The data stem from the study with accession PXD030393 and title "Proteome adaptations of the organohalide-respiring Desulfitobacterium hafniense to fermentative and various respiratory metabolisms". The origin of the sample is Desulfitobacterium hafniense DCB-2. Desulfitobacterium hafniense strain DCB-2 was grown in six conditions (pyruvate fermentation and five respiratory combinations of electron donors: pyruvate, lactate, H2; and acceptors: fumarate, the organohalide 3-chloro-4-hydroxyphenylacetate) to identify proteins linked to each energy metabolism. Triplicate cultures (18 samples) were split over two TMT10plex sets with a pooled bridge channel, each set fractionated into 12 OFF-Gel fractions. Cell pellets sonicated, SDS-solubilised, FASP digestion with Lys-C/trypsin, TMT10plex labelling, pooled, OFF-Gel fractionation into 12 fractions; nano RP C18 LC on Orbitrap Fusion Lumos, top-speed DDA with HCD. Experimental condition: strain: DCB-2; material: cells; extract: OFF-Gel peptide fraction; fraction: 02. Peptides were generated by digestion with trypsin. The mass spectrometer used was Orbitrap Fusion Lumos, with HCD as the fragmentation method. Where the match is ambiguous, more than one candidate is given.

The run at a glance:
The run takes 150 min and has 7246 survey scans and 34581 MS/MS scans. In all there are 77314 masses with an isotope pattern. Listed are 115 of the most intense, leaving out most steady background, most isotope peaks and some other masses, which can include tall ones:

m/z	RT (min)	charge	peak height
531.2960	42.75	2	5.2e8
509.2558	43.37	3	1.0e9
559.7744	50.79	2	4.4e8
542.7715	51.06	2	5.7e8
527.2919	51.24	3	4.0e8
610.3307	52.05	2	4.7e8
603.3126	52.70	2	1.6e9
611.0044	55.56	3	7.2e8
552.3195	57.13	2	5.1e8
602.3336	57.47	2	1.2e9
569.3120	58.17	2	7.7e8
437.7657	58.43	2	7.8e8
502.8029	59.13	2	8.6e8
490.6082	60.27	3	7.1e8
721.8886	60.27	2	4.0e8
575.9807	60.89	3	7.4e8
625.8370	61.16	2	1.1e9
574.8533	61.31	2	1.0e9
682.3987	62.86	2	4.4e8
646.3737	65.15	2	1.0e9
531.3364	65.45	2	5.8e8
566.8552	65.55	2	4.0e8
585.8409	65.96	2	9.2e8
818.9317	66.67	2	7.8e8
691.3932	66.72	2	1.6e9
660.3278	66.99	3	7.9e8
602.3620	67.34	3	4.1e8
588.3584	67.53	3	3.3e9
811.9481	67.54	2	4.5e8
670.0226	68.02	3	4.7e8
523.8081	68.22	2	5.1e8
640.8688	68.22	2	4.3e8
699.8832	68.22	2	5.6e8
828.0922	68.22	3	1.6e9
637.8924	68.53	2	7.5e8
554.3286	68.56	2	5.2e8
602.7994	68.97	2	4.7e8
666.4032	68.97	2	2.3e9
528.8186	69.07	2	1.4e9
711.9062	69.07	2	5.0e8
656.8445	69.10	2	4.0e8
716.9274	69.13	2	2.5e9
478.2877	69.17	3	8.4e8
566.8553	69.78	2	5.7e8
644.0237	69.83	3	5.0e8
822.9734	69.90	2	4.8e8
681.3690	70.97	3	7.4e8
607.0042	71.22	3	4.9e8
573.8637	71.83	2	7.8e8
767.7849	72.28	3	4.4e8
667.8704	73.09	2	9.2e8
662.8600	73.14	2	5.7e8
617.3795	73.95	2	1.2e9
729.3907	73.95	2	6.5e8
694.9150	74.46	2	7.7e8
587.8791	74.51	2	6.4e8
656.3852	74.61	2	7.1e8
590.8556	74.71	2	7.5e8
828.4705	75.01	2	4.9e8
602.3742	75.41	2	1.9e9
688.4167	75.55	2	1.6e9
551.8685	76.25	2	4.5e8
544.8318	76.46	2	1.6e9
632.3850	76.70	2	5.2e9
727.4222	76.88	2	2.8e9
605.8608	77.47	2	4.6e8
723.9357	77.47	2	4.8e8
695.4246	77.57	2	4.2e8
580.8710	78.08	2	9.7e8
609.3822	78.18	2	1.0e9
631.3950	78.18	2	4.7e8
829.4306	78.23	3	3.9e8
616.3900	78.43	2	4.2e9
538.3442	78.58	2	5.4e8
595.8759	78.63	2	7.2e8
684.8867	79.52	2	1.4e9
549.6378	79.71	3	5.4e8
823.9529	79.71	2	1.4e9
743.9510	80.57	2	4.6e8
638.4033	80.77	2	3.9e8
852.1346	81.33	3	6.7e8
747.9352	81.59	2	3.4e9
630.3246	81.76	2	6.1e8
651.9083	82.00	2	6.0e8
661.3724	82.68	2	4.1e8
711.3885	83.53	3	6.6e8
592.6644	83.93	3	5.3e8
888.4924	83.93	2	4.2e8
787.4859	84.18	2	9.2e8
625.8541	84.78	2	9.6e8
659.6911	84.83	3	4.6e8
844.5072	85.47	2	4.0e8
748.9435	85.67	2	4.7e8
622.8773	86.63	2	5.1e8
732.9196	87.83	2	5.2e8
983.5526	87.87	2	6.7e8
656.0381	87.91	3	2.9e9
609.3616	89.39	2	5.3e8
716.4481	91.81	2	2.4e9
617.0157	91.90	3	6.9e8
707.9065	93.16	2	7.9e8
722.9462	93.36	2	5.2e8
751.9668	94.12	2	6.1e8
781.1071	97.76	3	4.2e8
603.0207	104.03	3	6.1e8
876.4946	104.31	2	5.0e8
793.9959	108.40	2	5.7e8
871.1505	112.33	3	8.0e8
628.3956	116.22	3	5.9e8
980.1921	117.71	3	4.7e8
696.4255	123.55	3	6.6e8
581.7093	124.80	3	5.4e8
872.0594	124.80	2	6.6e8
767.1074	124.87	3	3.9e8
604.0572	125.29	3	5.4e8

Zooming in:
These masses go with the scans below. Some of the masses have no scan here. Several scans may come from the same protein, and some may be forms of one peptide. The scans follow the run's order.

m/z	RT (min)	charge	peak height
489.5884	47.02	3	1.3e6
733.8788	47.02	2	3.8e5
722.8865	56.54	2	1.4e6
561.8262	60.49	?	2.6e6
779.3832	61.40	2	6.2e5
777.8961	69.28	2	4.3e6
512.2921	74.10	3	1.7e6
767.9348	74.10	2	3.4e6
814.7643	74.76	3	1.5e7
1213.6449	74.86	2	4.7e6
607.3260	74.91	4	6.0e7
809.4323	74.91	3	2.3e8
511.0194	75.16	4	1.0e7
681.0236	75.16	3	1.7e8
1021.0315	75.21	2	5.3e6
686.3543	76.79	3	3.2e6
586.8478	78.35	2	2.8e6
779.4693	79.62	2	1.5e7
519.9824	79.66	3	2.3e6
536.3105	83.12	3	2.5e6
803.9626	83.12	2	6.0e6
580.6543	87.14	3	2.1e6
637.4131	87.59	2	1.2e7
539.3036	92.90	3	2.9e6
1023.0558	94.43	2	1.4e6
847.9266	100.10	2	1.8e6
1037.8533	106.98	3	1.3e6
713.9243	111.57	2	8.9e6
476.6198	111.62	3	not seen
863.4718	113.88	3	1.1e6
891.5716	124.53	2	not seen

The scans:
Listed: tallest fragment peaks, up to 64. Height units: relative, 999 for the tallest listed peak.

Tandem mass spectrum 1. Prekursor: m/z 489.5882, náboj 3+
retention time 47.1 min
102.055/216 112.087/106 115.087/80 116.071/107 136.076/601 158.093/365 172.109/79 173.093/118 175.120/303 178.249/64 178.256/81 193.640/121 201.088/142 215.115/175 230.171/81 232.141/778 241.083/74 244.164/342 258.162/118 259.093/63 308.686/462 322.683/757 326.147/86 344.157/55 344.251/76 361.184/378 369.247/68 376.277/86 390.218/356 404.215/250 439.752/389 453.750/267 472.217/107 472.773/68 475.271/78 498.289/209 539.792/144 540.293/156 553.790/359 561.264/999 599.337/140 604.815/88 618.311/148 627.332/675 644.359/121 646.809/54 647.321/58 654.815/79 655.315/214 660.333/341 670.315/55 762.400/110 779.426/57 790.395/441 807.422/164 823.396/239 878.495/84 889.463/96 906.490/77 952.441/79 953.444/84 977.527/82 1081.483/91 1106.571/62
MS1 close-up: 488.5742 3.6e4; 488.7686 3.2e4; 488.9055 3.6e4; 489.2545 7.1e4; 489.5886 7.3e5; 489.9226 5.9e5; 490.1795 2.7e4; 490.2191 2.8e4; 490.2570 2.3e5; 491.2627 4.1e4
Annotation: 102.055 [Imm-E]; 112.087 [Imm-R-NH3]; 136.076 [Imm-Y]; 158.093 [y1-NH3]; 173.093 [internal AE-CO]; 175.120 [y1]; 193.640 [b1^2+]; 201.088 [internal AE]; 215.115 [y2-NH3]; 230.171 [whole tag]; 232.141 [y2]; 241.083 [internal EE-H2O]; 258.162 [b2^2+]; 259.093 [internal EE]; 322.683 [b3^2+]; 344.157 [y3-NH3]; 361.184 [y3]; 404.215 [b4^2+]; 453.750 [b5^2+]; 472.217 [y4-H2O]; 498.289 [b2-NH3]; 553.790 [b7^2+]; 561.264 [y5]; 618.311 [b8^2+]; 627.332 [b3-NH3]; 644.359 [b3]; 660.333 [y6]; 779.426 [a4]; 790.395 [b4-NH3]; 807.422 [b4]; 823.396 [y7]; 878.495 [a5]; 889.463 [b5-NH3]; 906.490 [b5]; 952.441 [y8]; 953.444 [y8 isotope]; 977.527 [b6]; 1081.483 [y9]; 1106.571 [b7]
Peptide: (tmt)-REEYVAEEGR - 0.99

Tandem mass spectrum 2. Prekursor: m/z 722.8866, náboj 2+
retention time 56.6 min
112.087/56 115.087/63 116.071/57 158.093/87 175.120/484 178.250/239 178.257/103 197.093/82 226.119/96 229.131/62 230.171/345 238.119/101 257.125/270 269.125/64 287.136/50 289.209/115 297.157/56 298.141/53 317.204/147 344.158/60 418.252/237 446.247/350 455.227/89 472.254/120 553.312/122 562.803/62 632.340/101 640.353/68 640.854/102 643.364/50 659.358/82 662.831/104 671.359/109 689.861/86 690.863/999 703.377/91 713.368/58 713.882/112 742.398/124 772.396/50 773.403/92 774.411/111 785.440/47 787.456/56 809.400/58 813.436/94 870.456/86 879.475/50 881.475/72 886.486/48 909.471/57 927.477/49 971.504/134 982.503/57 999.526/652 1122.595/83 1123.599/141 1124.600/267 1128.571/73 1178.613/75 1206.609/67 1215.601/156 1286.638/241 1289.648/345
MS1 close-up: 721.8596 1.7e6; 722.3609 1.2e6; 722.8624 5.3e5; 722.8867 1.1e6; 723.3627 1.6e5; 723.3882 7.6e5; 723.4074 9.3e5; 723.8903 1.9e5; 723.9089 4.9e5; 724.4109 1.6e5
Annotation: 112.087 [Imm-R-NH3]; 158.093 [y1-NH3]; 175.120 [y1]; 226.119 [internal PQ]; 230.171 [whole tag]; 287.136 [y2-NH3]; 289.209 [a1]; 297.157 [internal PQA]; 317.204 [b1]; 344.158 [y3-NH3]; 418.252 [a2]; 446.247 [b2]; 632.340 [y6]; 643.364 [a4]; 671.359 [b4]; 703.377 [y7]; 713.882 [p-H2O^2+]; 742.398 [b5]; 774.411 [y8]; 785.440 [a6]; 813.436 [b6]; 870.456 [b7]; 971.504 [b8]; 982.503 [y10-NH3]; 999.526 [y10]; 1123.599 [b10-H2O]; 1128.571 [y11]
Peptide: (tmt)-SEPQAAGTLGER - 0.99

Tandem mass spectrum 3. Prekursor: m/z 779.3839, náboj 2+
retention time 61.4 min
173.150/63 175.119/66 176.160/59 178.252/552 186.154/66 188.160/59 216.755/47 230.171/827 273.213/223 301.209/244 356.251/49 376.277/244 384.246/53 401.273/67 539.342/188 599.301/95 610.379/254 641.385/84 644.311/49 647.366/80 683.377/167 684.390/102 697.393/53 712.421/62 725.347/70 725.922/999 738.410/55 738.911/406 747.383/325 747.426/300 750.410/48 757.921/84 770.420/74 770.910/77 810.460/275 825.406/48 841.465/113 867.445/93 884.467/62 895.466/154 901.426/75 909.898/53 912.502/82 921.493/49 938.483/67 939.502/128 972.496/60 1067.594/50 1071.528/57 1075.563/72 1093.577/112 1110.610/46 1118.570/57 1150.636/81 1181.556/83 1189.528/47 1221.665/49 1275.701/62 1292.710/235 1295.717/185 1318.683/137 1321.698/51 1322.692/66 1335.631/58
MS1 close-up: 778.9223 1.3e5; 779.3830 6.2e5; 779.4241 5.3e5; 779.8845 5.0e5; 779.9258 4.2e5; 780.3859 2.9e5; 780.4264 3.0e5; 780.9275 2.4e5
Annotation: none
Peptide: none found

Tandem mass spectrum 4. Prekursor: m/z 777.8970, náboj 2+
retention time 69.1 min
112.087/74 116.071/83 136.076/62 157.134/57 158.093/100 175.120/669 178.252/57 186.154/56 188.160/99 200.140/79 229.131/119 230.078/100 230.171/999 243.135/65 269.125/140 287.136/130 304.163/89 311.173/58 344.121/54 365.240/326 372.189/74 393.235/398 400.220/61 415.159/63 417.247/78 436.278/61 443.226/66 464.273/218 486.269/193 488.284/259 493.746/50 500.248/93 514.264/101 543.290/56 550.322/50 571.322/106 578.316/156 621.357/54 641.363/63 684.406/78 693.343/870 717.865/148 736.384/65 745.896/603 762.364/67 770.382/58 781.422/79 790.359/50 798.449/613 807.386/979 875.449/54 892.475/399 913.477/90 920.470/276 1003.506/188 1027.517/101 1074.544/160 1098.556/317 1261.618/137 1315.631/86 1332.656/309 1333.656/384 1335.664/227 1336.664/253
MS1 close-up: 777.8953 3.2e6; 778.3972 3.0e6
Annotation: 112.087 [Imm-R-NH3]; 136.076 [Imm-Y]; 158.093 [y1-NH3]; 175.120 [y1]; 230.171 [whole tag]; 287.136 [y2-NH3]; 304.163 [y2]; 344.121 [internal NDN]; 365.240 [a1]; 393.235 [b1]; 400.220 [y3-NH3]; 415.159 [internal ANDN]; 417.247 [y3]; 436.278 [a2]; 464.273 [b2]; 488.284 [y4]; 550.322 [a3]; 571.322 [y5-CH4SO]; 578.316 [b3]; 684.406 [y6-CH4SO]; 693.343 [b4]; 745.896 [p-CH4SO^2+]; 790.359 [b5-NH3]; 798.449 [y7-CH4SO]; 807.386 [b5]; 892.475 [a6]; 913.477 [y8-CH4SO]; 920.470 [b6]; 1003.506 [b7-CH4SO]; 1027.517 [y9-CH4SO]; 1074.544 [b8-CH4SO]; 1098.556 [y10-CH4SO]
Peptide: (tmt)-YANDNIM(ox)AIER - 0.99

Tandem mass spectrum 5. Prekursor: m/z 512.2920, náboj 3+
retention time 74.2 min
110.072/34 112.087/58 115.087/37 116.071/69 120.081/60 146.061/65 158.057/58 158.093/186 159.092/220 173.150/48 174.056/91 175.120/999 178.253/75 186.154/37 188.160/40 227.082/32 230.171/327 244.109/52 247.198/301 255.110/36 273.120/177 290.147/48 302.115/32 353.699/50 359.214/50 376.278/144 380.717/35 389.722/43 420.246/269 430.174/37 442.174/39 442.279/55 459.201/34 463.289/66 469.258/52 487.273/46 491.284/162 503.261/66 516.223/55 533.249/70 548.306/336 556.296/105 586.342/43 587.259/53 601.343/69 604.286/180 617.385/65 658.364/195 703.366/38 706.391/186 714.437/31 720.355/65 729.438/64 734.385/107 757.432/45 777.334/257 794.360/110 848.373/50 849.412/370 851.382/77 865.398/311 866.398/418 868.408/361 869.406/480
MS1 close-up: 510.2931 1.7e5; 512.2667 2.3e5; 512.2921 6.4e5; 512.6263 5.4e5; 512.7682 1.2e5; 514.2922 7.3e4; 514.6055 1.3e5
Annotation: 230.171 [whole tag]; 359.214 [b1]; 376.278 [y1]; 380.717 [y5-H2O^2+]; 389.722 [y5^2+]; 601.343 [b3]; 617.385 [y4-CH4SO]; 658.364 [b4]; 714.437 [y5-CH4SO]; 729.438 [a5]; 757.432 [b5]
Peptide: (tmt)-ELEGVPGTM(ox)K(tmt) - 0.90

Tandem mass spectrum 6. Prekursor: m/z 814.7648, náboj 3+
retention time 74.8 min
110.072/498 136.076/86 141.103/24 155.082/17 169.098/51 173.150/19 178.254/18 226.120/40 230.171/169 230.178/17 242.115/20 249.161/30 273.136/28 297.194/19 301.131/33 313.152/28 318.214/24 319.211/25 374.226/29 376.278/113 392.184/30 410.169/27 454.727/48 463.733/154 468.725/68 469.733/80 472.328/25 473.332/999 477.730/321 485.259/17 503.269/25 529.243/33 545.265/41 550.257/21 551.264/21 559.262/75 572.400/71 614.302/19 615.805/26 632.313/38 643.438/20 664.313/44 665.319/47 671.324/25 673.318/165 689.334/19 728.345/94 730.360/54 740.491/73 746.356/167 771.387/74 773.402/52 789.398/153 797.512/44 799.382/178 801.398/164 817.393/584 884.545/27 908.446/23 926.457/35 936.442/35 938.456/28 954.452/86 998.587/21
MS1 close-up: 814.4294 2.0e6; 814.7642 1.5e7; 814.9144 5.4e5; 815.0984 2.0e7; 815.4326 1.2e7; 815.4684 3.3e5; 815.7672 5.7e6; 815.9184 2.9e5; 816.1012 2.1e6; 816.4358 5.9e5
Annotation: none
Peptide: unidentified

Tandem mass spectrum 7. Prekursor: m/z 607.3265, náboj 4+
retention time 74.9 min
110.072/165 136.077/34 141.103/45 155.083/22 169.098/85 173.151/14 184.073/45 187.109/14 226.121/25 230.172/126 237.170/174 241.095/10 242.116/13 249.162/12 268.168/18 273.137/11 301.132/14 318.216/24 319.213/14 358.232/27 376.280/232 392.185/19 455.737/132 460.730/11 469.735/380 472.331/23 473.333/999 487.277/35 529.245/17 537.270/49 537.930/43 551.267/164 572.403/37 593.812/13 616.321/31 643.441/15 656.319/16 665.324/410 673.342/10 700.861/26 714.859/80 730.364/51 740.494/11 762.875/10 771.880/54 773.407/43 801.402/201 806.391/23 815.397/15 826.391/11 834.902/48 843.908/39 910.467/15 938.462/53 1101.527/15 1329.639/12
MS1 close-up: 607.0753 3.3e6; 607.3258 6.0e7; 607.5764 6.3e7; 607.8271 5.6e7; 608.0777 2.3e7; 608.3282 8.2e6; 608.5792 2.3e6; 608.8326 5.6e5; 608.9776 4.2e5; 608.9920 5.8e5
Annotation: 110.072 [Imm-H]; 136.077 [Imm-Y]; 141.103 [internal PA-CO]; 155.083 [internal GP]; 169.098 [internal PA]; 226.121 [internal GPA]; 230.172 [whole tag]; 237.170 [y2^2+]; 242.116 [internal SGP]; 268.168 [internal PAV]; 273.137 [internal HY-CO]; 301.132 [internal HY]; 358.232 [b1]; 376.280 [y1]; 392.185 [internal YLD]; 460.730 [b7-H2O^2+]; 469.735 [b7^2+]; 473.333 [y2]; 487.277 [b2]; 529.245 [internal HYLD]; 551.267 [b8^2+]; 572.403 [y3]; 616.321 [b3]; 643.441 [y4]; 656.319 [b4-NH3]; 665.324 [b10^2+]; 673.342 [b4]; 714.859 [b11^2+]; 730.364 [b5]; 740.494 [y5]; 762.875 [b12-H2O^2+]; 771.880 [b12^2+]; 773.407 [a6]; 801.402 [b6]; 806.391 [b13-H2O^2+]; 815.397 [b13^2+]; 834.902 [b14-H2O^2+]; 843.908 [b14^2+]; 910.467 [a7]; 938.462 [b7]; 1101.527 [b8]; 1329.639 [b10]
Peptide: (tmt)-QEEGGAHYLDVNSGPAVPK(tmt) - 0.99

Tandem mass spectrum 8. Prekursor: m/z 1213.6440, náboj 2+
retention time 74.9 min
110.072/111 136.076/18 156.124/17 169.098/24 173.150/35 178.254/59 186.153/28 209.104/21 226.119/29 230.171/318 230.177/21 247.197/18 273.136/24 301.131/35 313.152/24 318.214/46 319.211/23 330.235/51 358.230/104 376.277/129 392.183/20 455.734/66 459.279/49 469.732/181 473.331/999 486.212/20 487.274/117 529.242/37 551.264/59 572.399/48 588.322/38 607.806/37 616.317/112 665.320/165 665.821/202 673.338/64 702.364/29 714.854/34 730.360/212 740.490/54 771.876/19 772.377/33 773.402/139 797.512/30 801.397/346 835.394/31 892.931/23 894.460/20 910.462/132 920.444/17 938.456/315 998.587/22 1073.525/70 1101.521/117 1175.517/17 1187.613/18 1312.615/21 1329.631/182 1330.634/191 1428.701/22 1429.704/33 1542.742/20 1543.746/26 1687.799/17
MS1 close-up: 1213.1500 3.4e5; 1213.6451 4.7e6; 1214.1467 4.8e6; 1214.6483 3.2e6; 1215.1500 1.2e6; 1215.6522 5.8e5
Same neutral mass as scan 7, at another charge and at about the same time. The peaks in common include that scan's b10, b10^2+, b11^2+, b12^2+, y1, y2, y3 and y5.
Annotation: 110.072 [Imm-H]; 136.076 [Imm-Y]; 169.098 [internal PA]; 209.104 [internal AH]; 226.119 [internal GPA]; 230.171 [whole tag]; 273.136 [internal HY-CO]; 301.131 [internal HY]; 313.152 [internal SGPA]; 330.235 [a1]; 358.230 [b1]; 376.277 [y1]; 392.183 [internal YLD]; 459.279 [a2]; 473.331 [y2]; 487.274 [b2]; 529.242 [internal HYLD]; 572.399 [y3]; 588.322 [a3]; 607.806 [b9^2+]; 616.317 [b3]; 665.320 [b10^2+]; 665.821 [b10^2+ isotope]; 673.338 [b4]; 702.364 [a5]; 714.854 [b11^2+]; 730.360 [b5]; 740.490 [y5]; 771.876 [b12^2+]; 772.377 [b12^2+ isotope]; 773.402 [a6]; 797.512 [y6]; 801.397 [b6]; 835.394 [b14-NH3^2+]; 910.462 [a7]; 920.444 [b7-H2O]; 938.456 [b7]; 998.587 [y8]; 1073.525 [a8]; 1101.521 [b8]; 1312.615 [b10-NH3]; 1329.631 [b10]; 1330.634 [b10 isotope]; 1428.701 [b11]; 1429.704 [b11 isotope]; 1542.742 [b12]; 1543.746 [b12 isotope]
Peptide: (tmt)-QEEGGAHYLDVNSGPAVPK(tmt) - 0.99

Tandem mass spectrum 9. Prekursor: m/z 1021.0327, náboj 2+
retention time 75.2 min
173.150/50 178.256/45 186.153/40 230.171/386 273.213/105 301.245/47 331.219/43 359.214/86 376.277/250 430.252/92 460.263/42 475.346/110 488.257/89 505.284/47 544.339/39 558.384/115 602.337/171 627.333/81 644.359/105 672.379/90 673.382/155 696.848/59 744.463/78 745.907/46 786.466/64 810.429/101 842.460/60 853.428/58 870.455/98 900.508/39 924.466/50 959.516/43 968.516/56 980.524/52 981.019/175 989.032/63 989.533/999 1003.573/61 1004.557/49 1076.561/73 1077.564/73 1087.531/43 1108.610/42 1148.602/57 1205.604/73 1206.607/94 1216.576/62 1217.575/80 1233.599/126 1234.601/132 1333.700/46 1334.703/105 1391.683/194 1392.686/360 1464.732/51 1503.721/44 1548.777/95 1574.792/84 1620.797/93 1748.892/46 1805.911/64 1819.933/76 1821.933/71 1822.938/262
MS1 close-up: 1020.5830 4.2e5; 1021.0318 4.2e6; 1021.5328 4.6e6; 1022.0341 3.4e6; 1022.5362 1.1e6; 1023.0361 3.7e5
Annotation: 230.171 [whole tag]; 331.219 [a1]; 359.214 [b1]; 376.277 [y1]; 460.263 [a2]; 475.346 [y2]; 488.257 [b2]; 558.384 [y3-CH4SO]; 627.333 [b3-NH3]; 644.359 [b3]; 744.463 [y4-CH4SO]; 842.460 [a5]; 853.428 [b5-NH3]; 870.455 [b5]; 924.466 [b6-NH3]; 989.032 [p-CH4SO^2+]; 1087.531 [b7-NH3]; 1205.604 [a8]; 1206.607 [a8 isotope]; 1216.576 [b8-NH3]; 1217.575 [b8-NH3 isotope]; 1233.599 [b8]; 1234.601 [b8 isotope]; 1333.700 [y9-CH4SO]
Peptide: (tmt)-EERPEAYEWM(ox)VK(tmt) - 0.99

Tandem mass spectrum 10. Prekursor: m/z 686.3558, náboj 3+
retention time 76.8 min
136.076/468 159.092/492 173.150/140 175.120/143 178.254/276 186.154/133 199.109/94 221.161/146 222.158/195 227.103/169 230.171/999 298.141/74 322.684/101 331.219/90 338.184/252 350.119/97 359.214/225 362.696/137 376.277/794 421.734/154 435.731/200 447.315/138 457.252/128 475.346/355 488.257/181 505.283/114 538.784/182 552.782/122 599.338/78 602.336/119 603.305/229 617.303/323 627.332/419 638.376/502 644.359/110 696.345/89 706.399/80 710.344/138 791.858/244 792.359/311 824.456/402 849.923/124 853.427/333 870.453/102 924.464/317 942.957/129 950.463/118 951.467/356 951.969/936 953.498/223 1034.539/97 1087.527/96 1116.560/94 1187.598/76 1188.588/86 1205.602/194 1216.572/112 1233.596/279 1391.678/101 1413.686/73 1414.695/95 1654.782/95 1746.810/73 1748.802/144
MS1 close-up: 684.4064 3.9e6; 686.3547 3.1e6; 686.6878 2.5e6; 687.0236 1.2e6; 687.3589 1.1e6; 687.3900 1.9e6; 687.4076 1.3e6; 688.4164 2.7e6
Against scan 9, the neutral mass is about 15.99 Da heavier. The peaks in common include scan 9's b1, b2, b3, b5, b8, y1 and y2.
Annotation: 136.076 [Imm-Y]; 159.092 [Imm-W]; 199.109 [internal PE-CO]; 227.103 [internal PE]; 230.171 [whole tag]; 298.141 [internal PEA]; 322.684 [b3^2+]; 331.219 [a1]; 350.119 [internal WM(diox)]; 359.214 [b1]; 362.696 [b4-NH3^2+]; 376.277 [y1]; 435.731 [b5^2+]; 475.346 [y2]; 488.257 [b2]; 552.782 [b7^2+]; 617.303 [b8^2+]; 627.332 [b3-NH3]; 638.376 [y3]; 644.359 [b3]; 710.344 [b9^2+]; 791.858 [b10^2+]; 792.359 [b10^2+ isotope]; 824.456 [y4]; 849.923 [y11^2+]; 853.427 [b5-NH3]; 870.453 [b5]; 924.464 [b6-NH3]; 953.498 [y5]; 1087.527 [b7-NH3]; 1116.560 [y6]; 1187.598 [y7]; 1205.602 [a8]; 1216.572 [b8-NH3]; 1233.596 [b8]; 1413.686 [y9]; 1414.695 [y9 isotope]
Peptide: (tmt)-EERPEAYEWM(diox)VK(tmt) - 0.90

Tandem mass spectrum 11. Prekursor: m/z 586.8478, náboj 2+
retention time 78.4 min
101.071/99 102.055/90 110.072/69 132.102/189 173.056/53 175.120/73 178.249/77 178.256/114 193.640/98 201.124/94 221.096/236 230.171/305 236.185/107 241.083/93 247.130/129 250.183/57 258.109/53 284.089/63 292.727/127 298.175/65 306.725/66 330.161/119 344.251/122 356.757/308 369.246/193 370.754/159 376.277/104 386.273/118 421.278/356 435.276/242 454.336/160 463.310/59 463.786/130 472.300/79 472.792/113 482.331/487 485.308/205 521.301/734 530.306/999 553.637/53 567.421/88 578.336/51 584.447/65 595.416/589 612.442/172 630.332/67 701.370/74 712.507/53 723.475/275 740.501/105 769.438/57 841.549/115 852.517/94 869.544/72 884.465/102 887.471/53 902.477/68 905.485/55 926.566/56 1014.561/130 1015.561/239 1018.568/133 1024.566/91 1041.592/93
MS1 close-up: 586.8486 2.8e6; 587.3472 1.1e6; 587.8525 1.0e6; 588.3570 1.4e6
Annotation: 101.071 [Imm-Q]; 102.055 [Imm-E]; 132.102 [y1]; 230.171 [whole tag]; 247.130 [y2]; 370.754 [b4^2+]; 386.273 [b1]; 435.276 [b5^2+]; 463.786 [b6^2+]; 482.331 [b2-NH3]; 521.301 [b7^2+]; 578.336 [p-NH3^2+]; 584.447 [a3]; 595.416 [b3-NH3]; 612.442 [b3]; 712.507 [a4]; 723.475 [b4-NH3]; 740.501 [b4]; 841.549 [a5]; 852.517 [b5-NH3]; 869.544 [b5]; 926.566 [b6]; 1024.566 [b7-NH3]; 1041.592 [b7]
Peptide: (tmt)-RLLQEGDL - 0.85

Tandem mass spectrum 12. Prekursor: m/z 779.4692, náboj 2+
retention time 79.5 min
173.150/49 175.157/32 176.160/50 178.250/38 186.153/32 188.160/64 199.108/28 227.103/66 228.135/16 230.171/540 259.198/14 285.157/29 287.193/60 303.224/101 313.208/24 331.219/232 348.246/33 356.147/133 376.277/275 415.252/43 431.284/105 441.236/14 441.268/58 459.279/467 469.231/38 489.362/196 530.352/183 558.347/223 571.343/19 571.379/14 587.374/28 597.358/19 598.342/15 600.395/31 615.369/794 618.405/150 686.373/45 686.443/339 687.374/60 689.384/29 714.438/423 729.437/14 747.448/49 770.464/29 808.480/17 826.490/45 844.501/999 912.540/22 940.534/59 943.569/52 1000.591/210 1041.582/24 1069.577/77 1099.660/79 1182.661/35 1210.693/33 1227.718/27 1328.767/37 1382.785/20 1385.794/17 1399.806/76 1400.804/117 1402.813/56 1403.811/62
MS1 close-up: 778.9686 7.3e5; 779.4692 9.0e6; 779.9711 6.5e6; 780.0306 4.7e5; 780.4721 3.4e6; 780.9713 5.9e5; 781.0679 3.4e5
Annotation: 199.108 [internal PE-CO]; 227.103 [internal PE]; 228.135 [internal QV]; 230.171 [whole tag]; 285.157 [internal QVG]; 303.224 [a1]; 331.219 [b1]; 356.147 [internal PEE]; 376.277 [y1]; 431.284 [a2]; 441.268 [b2-H2O]; 459.279 [b2]; 469.231 [internal PEEL]; 489.362 [y2]; 530.352 [a3]; 558.347 [b3]; 587.374 [a4]; 597.358 [b4-H2O]; 598.342 [b4-NH3]; 600.395 [y3-H2O]; 615.369 [b4]; 618.405 [y3]; 686.443 [a5]; 714.438 [b5]; 729.437 [y4-H2O]; 747.448 [y4]; 770.464 [p-H2O^2+]; 826.490 [y5-H2O]; 844.501 [y5]; 912.540 [a7]; 940.534 [b7]; 943.569 [y6]; 1000.591 [y7]; 1041.582 [a8]; 1069.577 [b8]; 1099.660 [y8]; 1182.661 [b9]; 1210.693 [y9-NH3]; 1227.718 [y9]
Peptide: (tmt)-TQVGVPEELK(tmt) - 0.99

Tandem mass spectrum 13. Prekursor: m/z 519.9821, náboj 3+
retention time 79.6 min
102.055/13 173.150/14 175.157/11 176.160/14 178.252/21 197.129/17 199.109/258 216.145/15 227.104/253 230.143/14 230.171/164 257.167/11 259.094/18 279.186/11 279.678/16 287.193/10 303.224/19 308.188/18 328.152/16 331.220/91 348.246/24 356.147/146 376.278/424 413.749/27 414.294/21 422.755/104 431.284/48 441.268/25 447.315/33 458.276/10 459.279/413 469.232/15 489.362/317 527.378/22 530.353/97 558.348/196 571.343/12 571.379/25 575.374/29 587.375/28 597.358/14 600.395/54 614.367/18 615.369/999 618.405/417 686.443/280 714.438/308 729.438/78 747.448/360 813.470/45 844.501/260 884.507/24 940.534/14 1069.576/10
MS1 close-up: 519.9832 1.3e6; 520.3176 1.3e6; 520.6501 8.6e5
The same neutral mass as scan 12, at another charge and at about the same time. The peaks in common include scan 12's b5, b7, b8, y1, y2, y3, y4 and y5.
Annotation: 102.055 [Imm-E]; 197.129 [internal VP]; 199.109 [internal PE-CO]; 227.104 [internal PE]; 230.171 [whole tag]; 259.094 [internal EE]; 303.224 [a1]; 331.220 [b1]; 356.147 [internal PEE]; 376.278 [y1]; 413.749 [y5-H2O^2+]; 422.755 [y5^2+]; 431.284 [a2]; 441.268 [b2-H2O]; 459.279 [b2]; 469.232 [internal PEEL]; 489.362 [y2]; 530.353 [a3]; 558.348 [b3]; 587.375 [a4]; 597.358 [b4-H2O]; 600.395 [y3-H2O]; 614.367 [y9^2+]; 615.369 [b4]; 618.405 [y3]; 686.443 [a5]; 714.438 [b5]; 729.438 [y4-H2O]; 747.448 [y4]; 844.501 [y5]; 940.534 [b7]; 1069.576 [b8]
Peptide: (tmt)-TQVGVPEELK(tmt) - 0.99

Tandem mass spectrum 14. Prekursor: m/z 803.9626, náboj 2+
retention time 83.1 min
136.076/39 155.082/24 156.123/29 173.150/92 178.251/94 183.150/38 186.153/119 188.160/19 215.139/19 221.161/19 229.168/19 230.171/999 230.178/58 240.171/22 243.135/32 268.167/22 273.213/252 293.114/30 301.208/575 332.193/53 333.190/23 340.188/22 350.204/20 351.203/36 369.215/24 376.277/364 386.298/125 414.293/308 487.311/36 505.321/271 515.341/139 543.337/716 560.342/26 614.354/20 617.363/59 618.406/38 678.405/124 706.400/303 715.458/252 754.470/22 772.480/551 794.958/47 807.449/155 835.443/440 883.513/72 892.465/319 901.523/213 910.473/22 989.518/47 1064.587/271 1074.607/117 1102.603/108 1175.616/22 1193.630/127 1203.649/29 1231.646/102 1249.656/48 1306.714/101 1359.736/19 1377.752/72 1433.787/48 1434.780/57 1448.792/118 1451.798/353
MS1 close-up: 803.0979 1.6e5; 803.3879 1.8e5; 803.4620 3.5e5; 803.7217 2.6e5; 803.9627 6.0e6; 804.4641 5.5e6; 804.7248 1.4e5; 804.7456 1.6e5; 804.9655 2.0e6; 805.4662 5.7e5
Annotation: 136.076 [Imm-Y]; 155.082 [internal GP]; 215.139 [internal LE-CO]; 230.171 [whole tag]; 243.135 [internal LE]; 268.167 [internal GPI]; 273.213 [a1]; 293.114 [internal EY]; 301.208 [b1]; 340.188 [internal PIE]; 376.277 [y1]; 386.298 [a2]; 414.293 [b2]; 487.311 [y2-H2O]; 505.321 [y2]; 515.341 [a3]; 543.337 [b3]; 618.406 [y3]; 678.405 [a4]; 706.400 [b4]; 715.458 [y4]; 754.470 [y5-H2O]; 772.480 [y5]; 794.958 [p-H2O^2+]; 807.449 [a5]; 835.443 [b5]; 883.513 [y6-H2O]; 892.465 [b6]; 901.523 [y6]; 989.518 [b7]; 1064.587 [y7]; 1074.607 [a8]; 1102.603 [b8]; 1175.616 [y8-H2O]; 1193.630 [y8]; 1203.649 [a9]; 1231.646 [b9]; 1306.714 [y9]
Peptide: (tmt)-ALEYEGPIEK(tmt) - 0.99

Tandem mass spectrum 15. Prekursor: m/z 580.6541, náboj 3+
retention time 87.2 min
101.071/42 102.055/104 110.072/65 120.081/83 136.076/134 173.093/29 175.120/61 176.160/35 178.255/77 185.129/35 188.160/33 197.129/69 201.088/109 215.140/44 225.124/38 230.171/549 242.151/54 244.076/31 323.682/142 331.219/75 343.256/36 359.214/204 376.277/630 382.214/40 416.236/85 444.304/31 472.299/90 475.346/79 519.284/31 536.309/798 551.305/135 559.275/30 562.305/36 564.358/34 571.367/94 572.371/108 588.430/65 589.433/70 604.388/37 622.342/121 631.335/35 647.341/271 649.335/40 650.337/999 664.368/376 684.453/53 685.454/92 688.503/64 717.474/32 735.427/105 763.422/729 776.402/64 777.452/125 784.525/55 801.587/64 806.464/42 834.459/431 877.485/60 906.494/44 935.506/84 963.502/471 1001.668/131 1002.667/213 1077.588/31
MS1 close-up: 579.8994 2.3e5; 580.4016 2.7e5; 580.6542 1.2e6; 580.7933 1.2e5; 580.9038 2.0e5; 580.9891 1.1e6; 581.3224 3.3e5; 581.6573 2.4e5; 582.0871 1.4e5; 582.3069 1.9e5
Annotation: 101.071 [Imm-Q]; 102.055 [Imm-E]; 136.076 [Imm-Y]; 173.093 [internal AE-CO]; 185.129 [internal AL]; 201.088 [internal AE]; 230.171 [whole tag]; 242.151 [internal LQ]; 331.219 [a1]; 359.214 [b1]; 376.277 [y1]; 416.236 [b2]; 519.284 [y2-NH3]; 536.309 [y2]; 551.305 [a3]; 622.342 [a4]; 647.341 [y3-NH3]; 650.337 [b4]; 664.368 [y3]; 735.427 [a5]; 763.422 [b5]; 777.452 [y4]; 806.464 [a6]; 834.459 [b6]; 906.494 [y5]; 935.506 [a7]; 963.502 [b7]
Peptide: (tmt)-EGYALAELQC(cam)K(tmt) - 0.99

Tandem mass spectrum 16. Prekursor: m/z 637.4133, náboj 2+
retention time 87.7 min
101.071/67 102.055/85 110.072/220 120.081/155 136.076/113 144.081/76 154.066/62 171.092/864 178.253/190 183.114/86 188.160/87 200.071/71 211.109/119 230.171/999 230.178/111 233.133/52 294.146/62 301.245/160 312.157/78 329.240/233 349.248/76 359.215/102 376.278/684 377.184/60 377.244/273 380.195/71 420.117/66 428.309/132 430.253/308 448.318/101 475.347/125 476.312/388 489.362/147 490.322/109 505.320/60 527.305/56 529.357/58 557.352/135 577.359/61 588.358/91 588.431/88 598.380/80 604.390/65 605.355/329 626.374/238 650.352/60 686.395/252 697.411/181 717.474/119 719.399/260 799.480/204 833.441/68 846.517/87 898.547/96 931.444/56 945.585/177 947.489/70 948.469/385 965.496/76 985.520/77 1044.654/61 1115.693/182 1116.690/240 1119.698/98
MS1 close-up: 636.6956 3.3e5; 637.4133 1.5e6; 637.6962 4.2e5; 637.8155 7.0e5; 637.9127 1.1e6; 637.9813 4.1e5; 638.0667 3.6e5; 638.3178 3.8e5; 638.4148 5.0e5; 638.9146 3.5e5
Annotation: 102.055 [Imm-E]; 230.171 [whole tag]; 301.245 [a1]; 329.240 [b1]; 376.278 [y1]; 428.309 [b2]; 475.347 [y2]; 529.357 [a3]; 557.352 [b3]; 588.431 [y3]; 686.395 [b4]; 717.474 [y4]; 799.480 [b5]; 846.517 [y5]; 898.547 [b6]; 945.585 [y6]
Peptide: (tmt)-VVEELVK(tmt) - 0.90

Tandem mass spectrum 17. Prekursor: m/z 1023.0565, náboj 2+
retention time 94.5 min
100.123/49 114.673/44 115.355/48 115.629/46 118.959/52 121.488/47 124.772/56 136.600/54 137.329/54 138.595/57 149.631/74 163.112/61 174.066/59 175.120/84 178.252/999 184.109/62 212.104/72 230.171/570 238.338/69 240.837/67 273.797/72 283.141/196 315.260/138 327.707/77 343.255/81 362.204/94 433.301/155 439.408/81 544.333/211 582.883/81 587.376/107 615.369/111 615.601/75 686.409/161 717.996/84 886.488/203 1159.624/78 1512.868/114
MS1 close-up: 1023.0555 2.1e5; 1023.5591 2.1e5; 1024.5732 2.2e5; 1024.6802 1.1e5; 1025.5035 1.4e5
Annotation: 230.171 [whole tag]; 315.260 [a1]; 343.255 [b1]; 433.301 [y2]; 544.333 [b3]; 587.376 [a4]; 615.369 [b4]; 686.409 [b5]; 886.488 [b7]; 1159.624 [y8]
Peptide: (tmt)-LSNAAAEIEGTYYGK(tmt) - 0.90

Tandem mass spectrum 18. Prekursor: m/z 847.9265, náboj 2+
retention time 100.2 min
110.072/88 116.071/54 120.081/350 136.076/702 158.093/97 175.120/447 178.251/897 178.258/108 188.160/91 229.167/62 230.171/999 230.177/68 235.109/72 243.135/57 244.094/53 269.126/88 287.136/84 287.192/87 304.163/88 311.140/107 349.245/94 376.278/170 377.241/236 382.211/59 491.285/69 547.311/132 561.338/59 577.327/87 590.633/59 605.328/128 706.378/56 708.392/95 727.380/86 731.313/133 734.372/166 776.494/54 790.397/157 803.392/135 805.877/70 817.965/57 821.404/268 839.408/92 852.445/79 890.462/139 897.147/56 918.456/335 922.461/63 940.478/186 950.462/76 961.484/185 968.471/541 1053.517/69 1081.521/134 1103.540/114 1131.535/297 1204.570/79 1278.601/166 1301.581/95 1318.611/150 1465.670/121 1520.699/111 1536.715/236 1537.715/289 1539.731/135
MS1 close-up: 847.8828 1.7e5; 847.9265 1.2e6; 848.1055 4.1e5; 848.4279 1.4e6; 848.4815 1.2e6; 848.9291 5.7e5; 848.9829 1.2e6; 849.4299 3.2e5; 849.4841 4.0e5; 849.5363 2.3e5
Annotation: 120.081 [Imm-F]; 136.076 [Imm-Y]; 158.093 [y1-NH3]; 175.120 [y1]; 230.171 [whole tag]; 235.109 [internal SF]; 243.135 [internal IE]; 244.094 [internal NE]; 287.136 [y2-NH3]; 304.163 [y2]; 311.140 [internal FY]; 349.245 [a1]; 377.241 [b1]; 491.285 [b2]; 577.327 [a3]; 605.328 [b3]; 706.378 [a4]; 727.380 [y5]; 734.372 [b4]; 803.392 [b5-H2O]; 821.404 [b5]; 839.408 [p-NH3^2+]; 940.478 [a6]; 950.462 [b6-H2O]; 961.484 [y7]; 968.471 [b6]; 1103.540 [a7]; 1131.535 [b7]; 1204.570 [y9]; 1278.601 [b8]; 1301.581 [y10-NH3]; 1318.611 [y10]
Peptide: (tmt)-FNNESFYFIER - 0.99

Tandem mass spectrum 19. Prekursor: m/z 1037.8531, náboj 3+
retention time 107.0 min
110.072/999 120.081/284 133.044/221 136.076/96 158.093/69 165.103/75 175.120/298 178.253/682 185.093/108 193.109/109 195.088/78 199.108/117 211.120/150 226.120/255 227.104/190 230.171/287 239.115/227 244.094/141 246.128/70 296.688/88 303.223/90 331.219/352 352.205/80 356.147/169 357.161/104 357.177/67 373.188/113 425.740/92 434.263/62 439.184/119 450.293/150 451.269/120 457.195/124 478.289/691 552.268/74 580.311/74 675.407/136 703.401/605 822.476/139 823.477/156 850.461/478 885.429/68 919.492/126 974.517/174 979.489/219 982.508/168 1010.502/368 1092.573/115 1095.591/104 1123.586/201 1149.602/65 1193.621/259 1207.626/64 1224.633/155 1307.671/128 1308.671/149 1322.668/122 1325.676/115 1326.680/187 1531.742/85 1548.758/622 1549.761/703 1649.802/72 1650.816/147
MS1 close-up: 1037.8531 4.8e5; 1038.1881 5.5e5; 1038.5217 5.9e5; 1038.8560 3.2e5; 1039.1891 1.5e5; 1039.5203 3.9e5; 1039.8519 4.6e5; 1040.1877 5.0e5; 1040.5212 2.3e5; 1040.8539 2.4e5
Annotation: 110.072 [Imm-H]; 120.081 [Imm-F]; 133.044 [Imm-C(cam)]; 136.076 [Imm-Y]; 158.093 [y1-NH3]; 175.120 [y1]; 199.108 [internal TP]; 211.120 [internal TH-CO]; 226.120 [internal PQ]; 227.104 [internal PE]; 230.171 [whole tag]; 239.115 [internal TH]; 244.094 [internal NE]; 303.223 [a1]; 331.219 [b1]; 356.147 [internal PEE]; 357.177 [internal NEL]; 373.188 [internal FPQ]; 450.293 [a2]; 451.269 [y3]; 457.195 [internal TPEE]; 478.289 [b2]; 580.311 [y4]; 675.407 [a4]; 703.401 [b4]; 822.476 [a5]; 850.461 [b5]; 885.429 [y15-NH3^2+]; 979.489 [y8]; 982.508 [a6]; 1010.502 [b6]; 1092.573 [y9]; 1095.591 [a7]; 1123.586 [b7]; 1193.621 [y10]; 1224.633 [b8]; 1307.671 [b9-H2O]; 1308.671 [b9-H2O isotope]; 1322.668 [y11]; 1325.676 [b9]; 1531.742 [y13-NH3]; 1548.758 [y13]; 1549.761 [y13 isotope]; 1649.802 [y14]
Peptide: (tmt)-TFPQFC(cam)LTTHTPEETIEGVNELYR - 0.99

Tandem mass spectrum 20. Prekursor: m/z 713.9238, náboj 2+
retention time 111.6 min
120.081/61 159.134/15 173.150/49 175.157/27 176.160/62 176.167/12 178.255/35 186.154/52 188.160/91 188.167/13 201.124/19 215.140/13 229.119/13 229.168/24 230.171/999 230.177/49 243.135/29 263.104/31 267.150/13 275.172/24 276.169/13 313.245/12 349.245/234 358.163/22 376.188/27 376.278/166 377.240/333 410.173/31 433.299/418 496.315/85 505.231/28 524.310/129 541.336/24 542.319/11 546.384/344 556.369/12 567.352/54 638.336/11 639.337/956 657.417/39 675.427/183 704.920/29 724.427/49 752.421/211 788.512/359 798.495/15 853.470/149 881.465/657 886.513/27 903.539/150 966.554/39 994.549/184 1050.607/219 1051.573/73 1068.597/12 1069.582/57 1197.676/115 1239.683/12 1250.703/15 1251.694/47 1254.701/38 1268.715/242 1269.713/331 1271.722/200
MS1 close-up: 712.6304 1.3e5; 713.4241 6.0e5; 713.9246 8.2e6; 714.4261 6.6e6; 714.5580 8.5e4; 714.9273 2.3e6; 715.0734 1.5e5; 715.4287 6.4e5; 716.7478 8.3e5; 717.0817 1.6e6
Annotation: 120.081 [Imm-F]; 201.124 [internal DL-CO]; 215.140 [internal LE-CO]; 229.119 [internal DL]; 230.171 [whole tag]; 243.135 [internal LE]; 263.104 [internal FD]; 349.245 [a1]; 358.163 [internal DLE]; 376.188 [internal FDL]; 376.278 [y1]; 377.240 [b1]; 433.299 [y2]; 496.315 [a2]; 505.231 [internal FDLE]; 524.310 [b2]; 546.384 [y3]; 639.337 [b3]; 657.417 [y4-H2O]; 675.427 [y4]; 704.920 [p-H2O^2+]; 724.427 [a4]; 752.421 [b4]; 788.512 [y5]; 853.470 [a5]; 881.465 [b5]; 886.513 [y6-NH3]; 903.539 [y6]; 966.554 [a6]; 994.549 [b6]; 1050.607 [y7]; 1051.573 [b7]
Peptide: (tmt)-FFDLEIGK(tmt) - 0.99

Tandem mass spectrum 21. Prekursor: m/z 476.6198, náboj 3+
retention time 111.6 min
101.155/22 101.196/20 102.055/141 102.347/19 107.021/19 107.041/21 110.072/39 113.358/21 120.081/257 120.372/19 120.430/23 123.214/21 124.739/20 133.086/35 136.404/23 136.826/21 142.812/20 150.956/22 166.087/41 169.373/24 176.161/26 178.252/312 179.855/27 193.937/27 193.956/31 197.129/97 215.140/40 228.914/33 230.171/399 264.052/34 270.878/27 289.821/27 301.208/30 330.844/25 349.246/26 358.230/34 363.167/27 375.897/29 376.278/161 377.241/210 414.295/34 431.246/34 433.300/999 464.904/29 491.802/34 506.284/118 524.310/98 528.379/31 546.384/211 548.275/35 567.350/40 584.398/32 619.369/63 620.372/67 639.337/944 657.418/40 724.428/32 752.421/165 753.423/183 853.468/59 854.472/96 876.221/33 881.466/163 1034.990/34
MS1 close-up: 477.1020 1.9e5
Annotation: 102.055 [Imm-E]; 120.081 [Imm-F]; 230.171 [whole tag]; 349.246 [a1]; 376.278 [y1]; 377.241 [b1]; 433.300 [y2]; 524.310 [b2]; 546.384 [y3]; 639.337 [b3]; 657.418 [y4-H2O]; 724.428 [a4]; 752.421 [b4]; 753.423 [b4 isotope]; 853.468 [a5]; 854.472 [a5 isotope]; 881.466 [b5]
Peptide: (tmt)-FFDLEIGK(tmt) picked at isotope +1 - 0.99

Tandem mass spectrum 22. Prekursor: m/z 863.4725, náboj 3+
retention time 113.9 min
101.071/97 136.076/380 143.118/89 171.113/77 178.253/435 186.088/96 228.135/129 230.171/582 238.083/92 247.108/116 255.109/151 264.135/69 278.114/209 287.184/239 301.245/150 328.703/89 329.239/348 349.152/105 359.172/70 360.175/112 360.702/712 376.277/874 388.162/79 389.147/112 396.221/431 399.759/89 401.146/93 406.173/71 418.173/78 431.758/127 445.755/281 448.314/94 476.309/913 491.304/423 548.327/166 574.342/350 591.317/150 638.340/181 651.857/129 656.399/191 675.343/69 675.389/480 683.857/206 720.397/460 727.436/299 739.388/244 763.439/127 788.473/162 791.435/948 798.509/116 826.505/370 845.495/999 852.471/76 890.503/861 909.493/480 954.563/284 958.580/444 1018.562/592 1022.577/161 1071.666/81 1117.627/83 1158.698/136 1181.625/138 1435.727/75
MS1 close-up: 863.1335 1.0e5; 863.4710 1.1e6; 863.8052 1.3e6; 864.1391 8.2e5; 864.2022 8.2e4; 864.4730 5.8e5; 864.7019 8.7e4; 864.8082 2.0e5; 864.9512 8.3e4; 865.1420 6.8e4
Annotation: 101.071 [Imm-Q]; 136.076 [Imm-Y]; 143.118 [internal AV-CO]; 171.113 [internal AV]; 186.088 [internal NA]; 228.135 [internal VQ]; 230.171 [whole tag]; 278.114 [internal YN]; 301.245 [a1]; 329.239 [b1]; 349.152 [internal YNA]; 376.277 [y1]; 406.173 [internal QYN]; 448.314 [a2]; 476.309 [b2]; 491.304 [y2]; 574.342 [y3-CH4SO]; 638.340 [y3]; 656.399 [b4-CH4SO]; 675.389 [y4-CH4SO]; 720.397 [b4]; 727.436 [b5-CH4SO]; 739.388 [y4]; 763.439 [a5]; 788.473 [y5-CH4SO]; 791.435 [b5]; 826.505 [b6-CH4SO]; 845.495 [y6-CH4SO]; 852.471 [y5]; 890.503 [b6]; 909.493 [y6]; 954.563 [b7-CH4SO]; 958.580 [y7-CH4SO]; 1018.562 [b7]; 1022.577 [y7]; 1071.666 [y8-CH4SO]; 1117.627 [b8-CH4SO]; 1158.698 [y9-CH4SO]; 1181.625 [b8]; 1435.727 [b11-H2O]
Peptide: (tmt)-VFPM(ox)AVQYNASLIGLTM(ox)DK(tmt) - 0.99

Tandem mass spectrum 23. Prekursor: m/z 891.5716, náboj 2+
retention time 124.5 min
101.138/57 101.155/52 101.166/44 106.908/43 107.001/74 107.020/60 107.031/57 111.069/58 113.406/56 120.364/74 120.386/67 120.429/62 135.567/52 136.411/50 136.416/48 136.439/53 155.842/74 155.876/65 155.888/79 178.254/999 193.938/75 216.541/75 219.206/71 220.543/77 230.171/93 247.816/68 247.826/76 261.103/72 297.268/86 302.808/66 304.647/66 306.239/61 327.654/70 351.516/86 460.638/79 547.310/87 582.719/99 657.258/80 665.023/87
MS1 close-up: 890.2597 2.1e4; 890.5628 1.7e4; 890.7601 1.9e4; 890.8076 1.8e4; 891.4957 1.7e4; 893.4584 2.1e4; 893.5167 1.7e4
Annotation: none
Peptide: unknown

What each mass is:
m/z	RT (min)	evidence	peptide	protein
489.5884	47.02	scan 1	(tmt)-REEYVAEEGR	SAM-dependent methyltransferase (B8FTY0)
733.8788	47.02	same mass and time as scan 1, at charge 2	(tmt)-REEYVAEEGR	SAM-dependent methyltransferase (B8FTY0)
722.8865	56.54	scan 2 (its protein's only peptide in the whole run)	(tmt)-SEPQAAGTLGER	Phage protein (B8FNU4) (rests on one peptide)
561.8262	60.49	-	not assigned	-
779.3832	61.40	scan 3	not assigned	-
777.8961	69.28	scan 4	(tmt)-YANDNIM(ox)AIER	Transcriptional regulator, GntR family (B8FXN5)
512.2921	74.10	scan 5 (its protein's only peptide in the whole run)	(tmt)-ELEGVPGTM(ox)K(tmt)	Acriflavin resistance protein (B8G1J8) (rests on one peptide)
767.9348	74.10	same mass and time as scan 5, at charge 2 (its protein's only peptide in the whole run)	(tmt)-ELEGVPGTM(ox)K(tmt)	Acriflavin resistance protein (B8G1J8) (rests on one peptide)
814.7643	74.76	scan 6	not assigned	-
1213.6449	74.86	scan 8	(tmt)-QEEGGAHYLDVNSGPAVPK(tmt)	Dihydropteroate synthase DHPS (B8FX97)
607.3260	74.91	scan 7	(tmt)-QEEGGAHYLDVNSGPAVPK(tmt)	Dihydropteroate synthase DHPS (B8FX97)
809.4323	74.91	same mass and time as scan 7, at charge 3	(tmt)-QEEGGAHYLDVNSGPAVPK(tmt)	Dihydropteroate synthase DHPS (B8FX97)
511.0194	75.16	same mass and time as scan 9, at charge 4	(tmt)-EERPEAYEWM(ox)VK(tmt)	Dihydropteroate synthase DHPS (B8FX97)
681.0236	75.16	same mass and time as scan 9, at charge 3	(tmt)-EERPEAYEWM(ox)VK(tmt)	Dihydropteroate synthase DHPS (B8FX97)
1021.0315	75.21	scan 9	(tmt)-EERPEAYEWM(ox)VK(tmt)	Dihydropteroate synthase DHPS (B8FX97)
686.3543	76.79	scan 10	(tmt)-EERPEAYEWM(diox)VK(tmt)	Dihydropteroate synthase DHPS (B8FX97)
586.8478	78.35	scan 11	(tmt)-RLLQEGDL	Metal-binding protein (B8FWS8)
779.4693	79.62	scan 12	(tmt)-TQVGVPEELK(tmt)	Metal-binding protein (B8FWS8)
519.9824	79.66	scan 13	(tmt)-TQVGVPEELK(tmt)	Metal-binding protein (B8FWS8)
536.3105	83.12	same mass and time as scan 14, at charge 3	(tmt)-ALEYEGPIEK(tmt)	Chain A, iron Centre cytochrome c protein (B8G2D7)
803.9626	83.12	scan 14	(tmt)-ALEYEGPIEK(tmt)	Chain A, iron Centre cytochrome c protein (B8G2D7)
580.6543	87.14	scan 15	(tmt)-EGYALAELQC(cam)K(tmt)	SAM-dependent methyltransferase (B8FTY0)
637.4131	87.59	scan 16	(tmt)-VVEELVK(tmt)	SAM-dependent methyltransferase (B8FTY0)
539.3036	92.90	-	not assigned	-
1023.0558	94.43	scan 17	(tmt)-LSNAAAEIEGTYYGK(tmt)	Metal-binding protein (B8FWS8)
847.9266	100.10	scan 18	(tmt)-FNNESFYFIER	Transcriptional regulator, GntR family (B8FXN5)
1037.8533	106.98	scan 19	(tmt)-TFPQFC(cam)LTTHTPEETIEGVNELYR	Metal-binding protein (B8FWS8)
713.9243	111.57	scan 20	(tmt)-FFDLEIGK(tmt)	Transcriptional regulator, GntR family (B8FXN5)
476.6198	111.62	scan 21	(tmt)-FFDLEIGK(tmt) picked at isotope +1	Transcriptional regulator, GntR family (B8FXN5)
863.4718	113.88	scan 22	(tmt)-VFPM(ox)AVQYNASLIGLTM(ox)DK(tmt)	Dihydropteroate synthase DHPS (B8FX97)
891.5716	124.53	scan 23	not assigned	-

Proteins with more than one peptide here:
- Scans 1, 15 and 16: 3 peptides of SAM-dependent methyltransferase (Dhaf_4215, B8FTY0). These scans cover residues 143-152, 163-173 and 253-259 of its 265 residues.
- Scans 4, 18, 20 and 21: 3 peptides of Transcriptional regulator, GntR family (Dhaf_4635, B8FXN5). These scans cover residues 119-129, 132-142 and 144-151 of its 250 residues.
- Scans 7, 8, 9, 10 and 22: 3 peptides of Dihydropteroate synthase DHPS (Dhaf_2792, B8FX97). These scans cover residues 34-64 and 110-128 of its 264 residues.
- Scans 11, 12, 13, 17 and 19: 4 peptides of Metal-binding protein (Dhaf_4575, B8FWS8). These scans cover residues 24-47, 55-69, 127-136 and 211-218 of its 218 residues.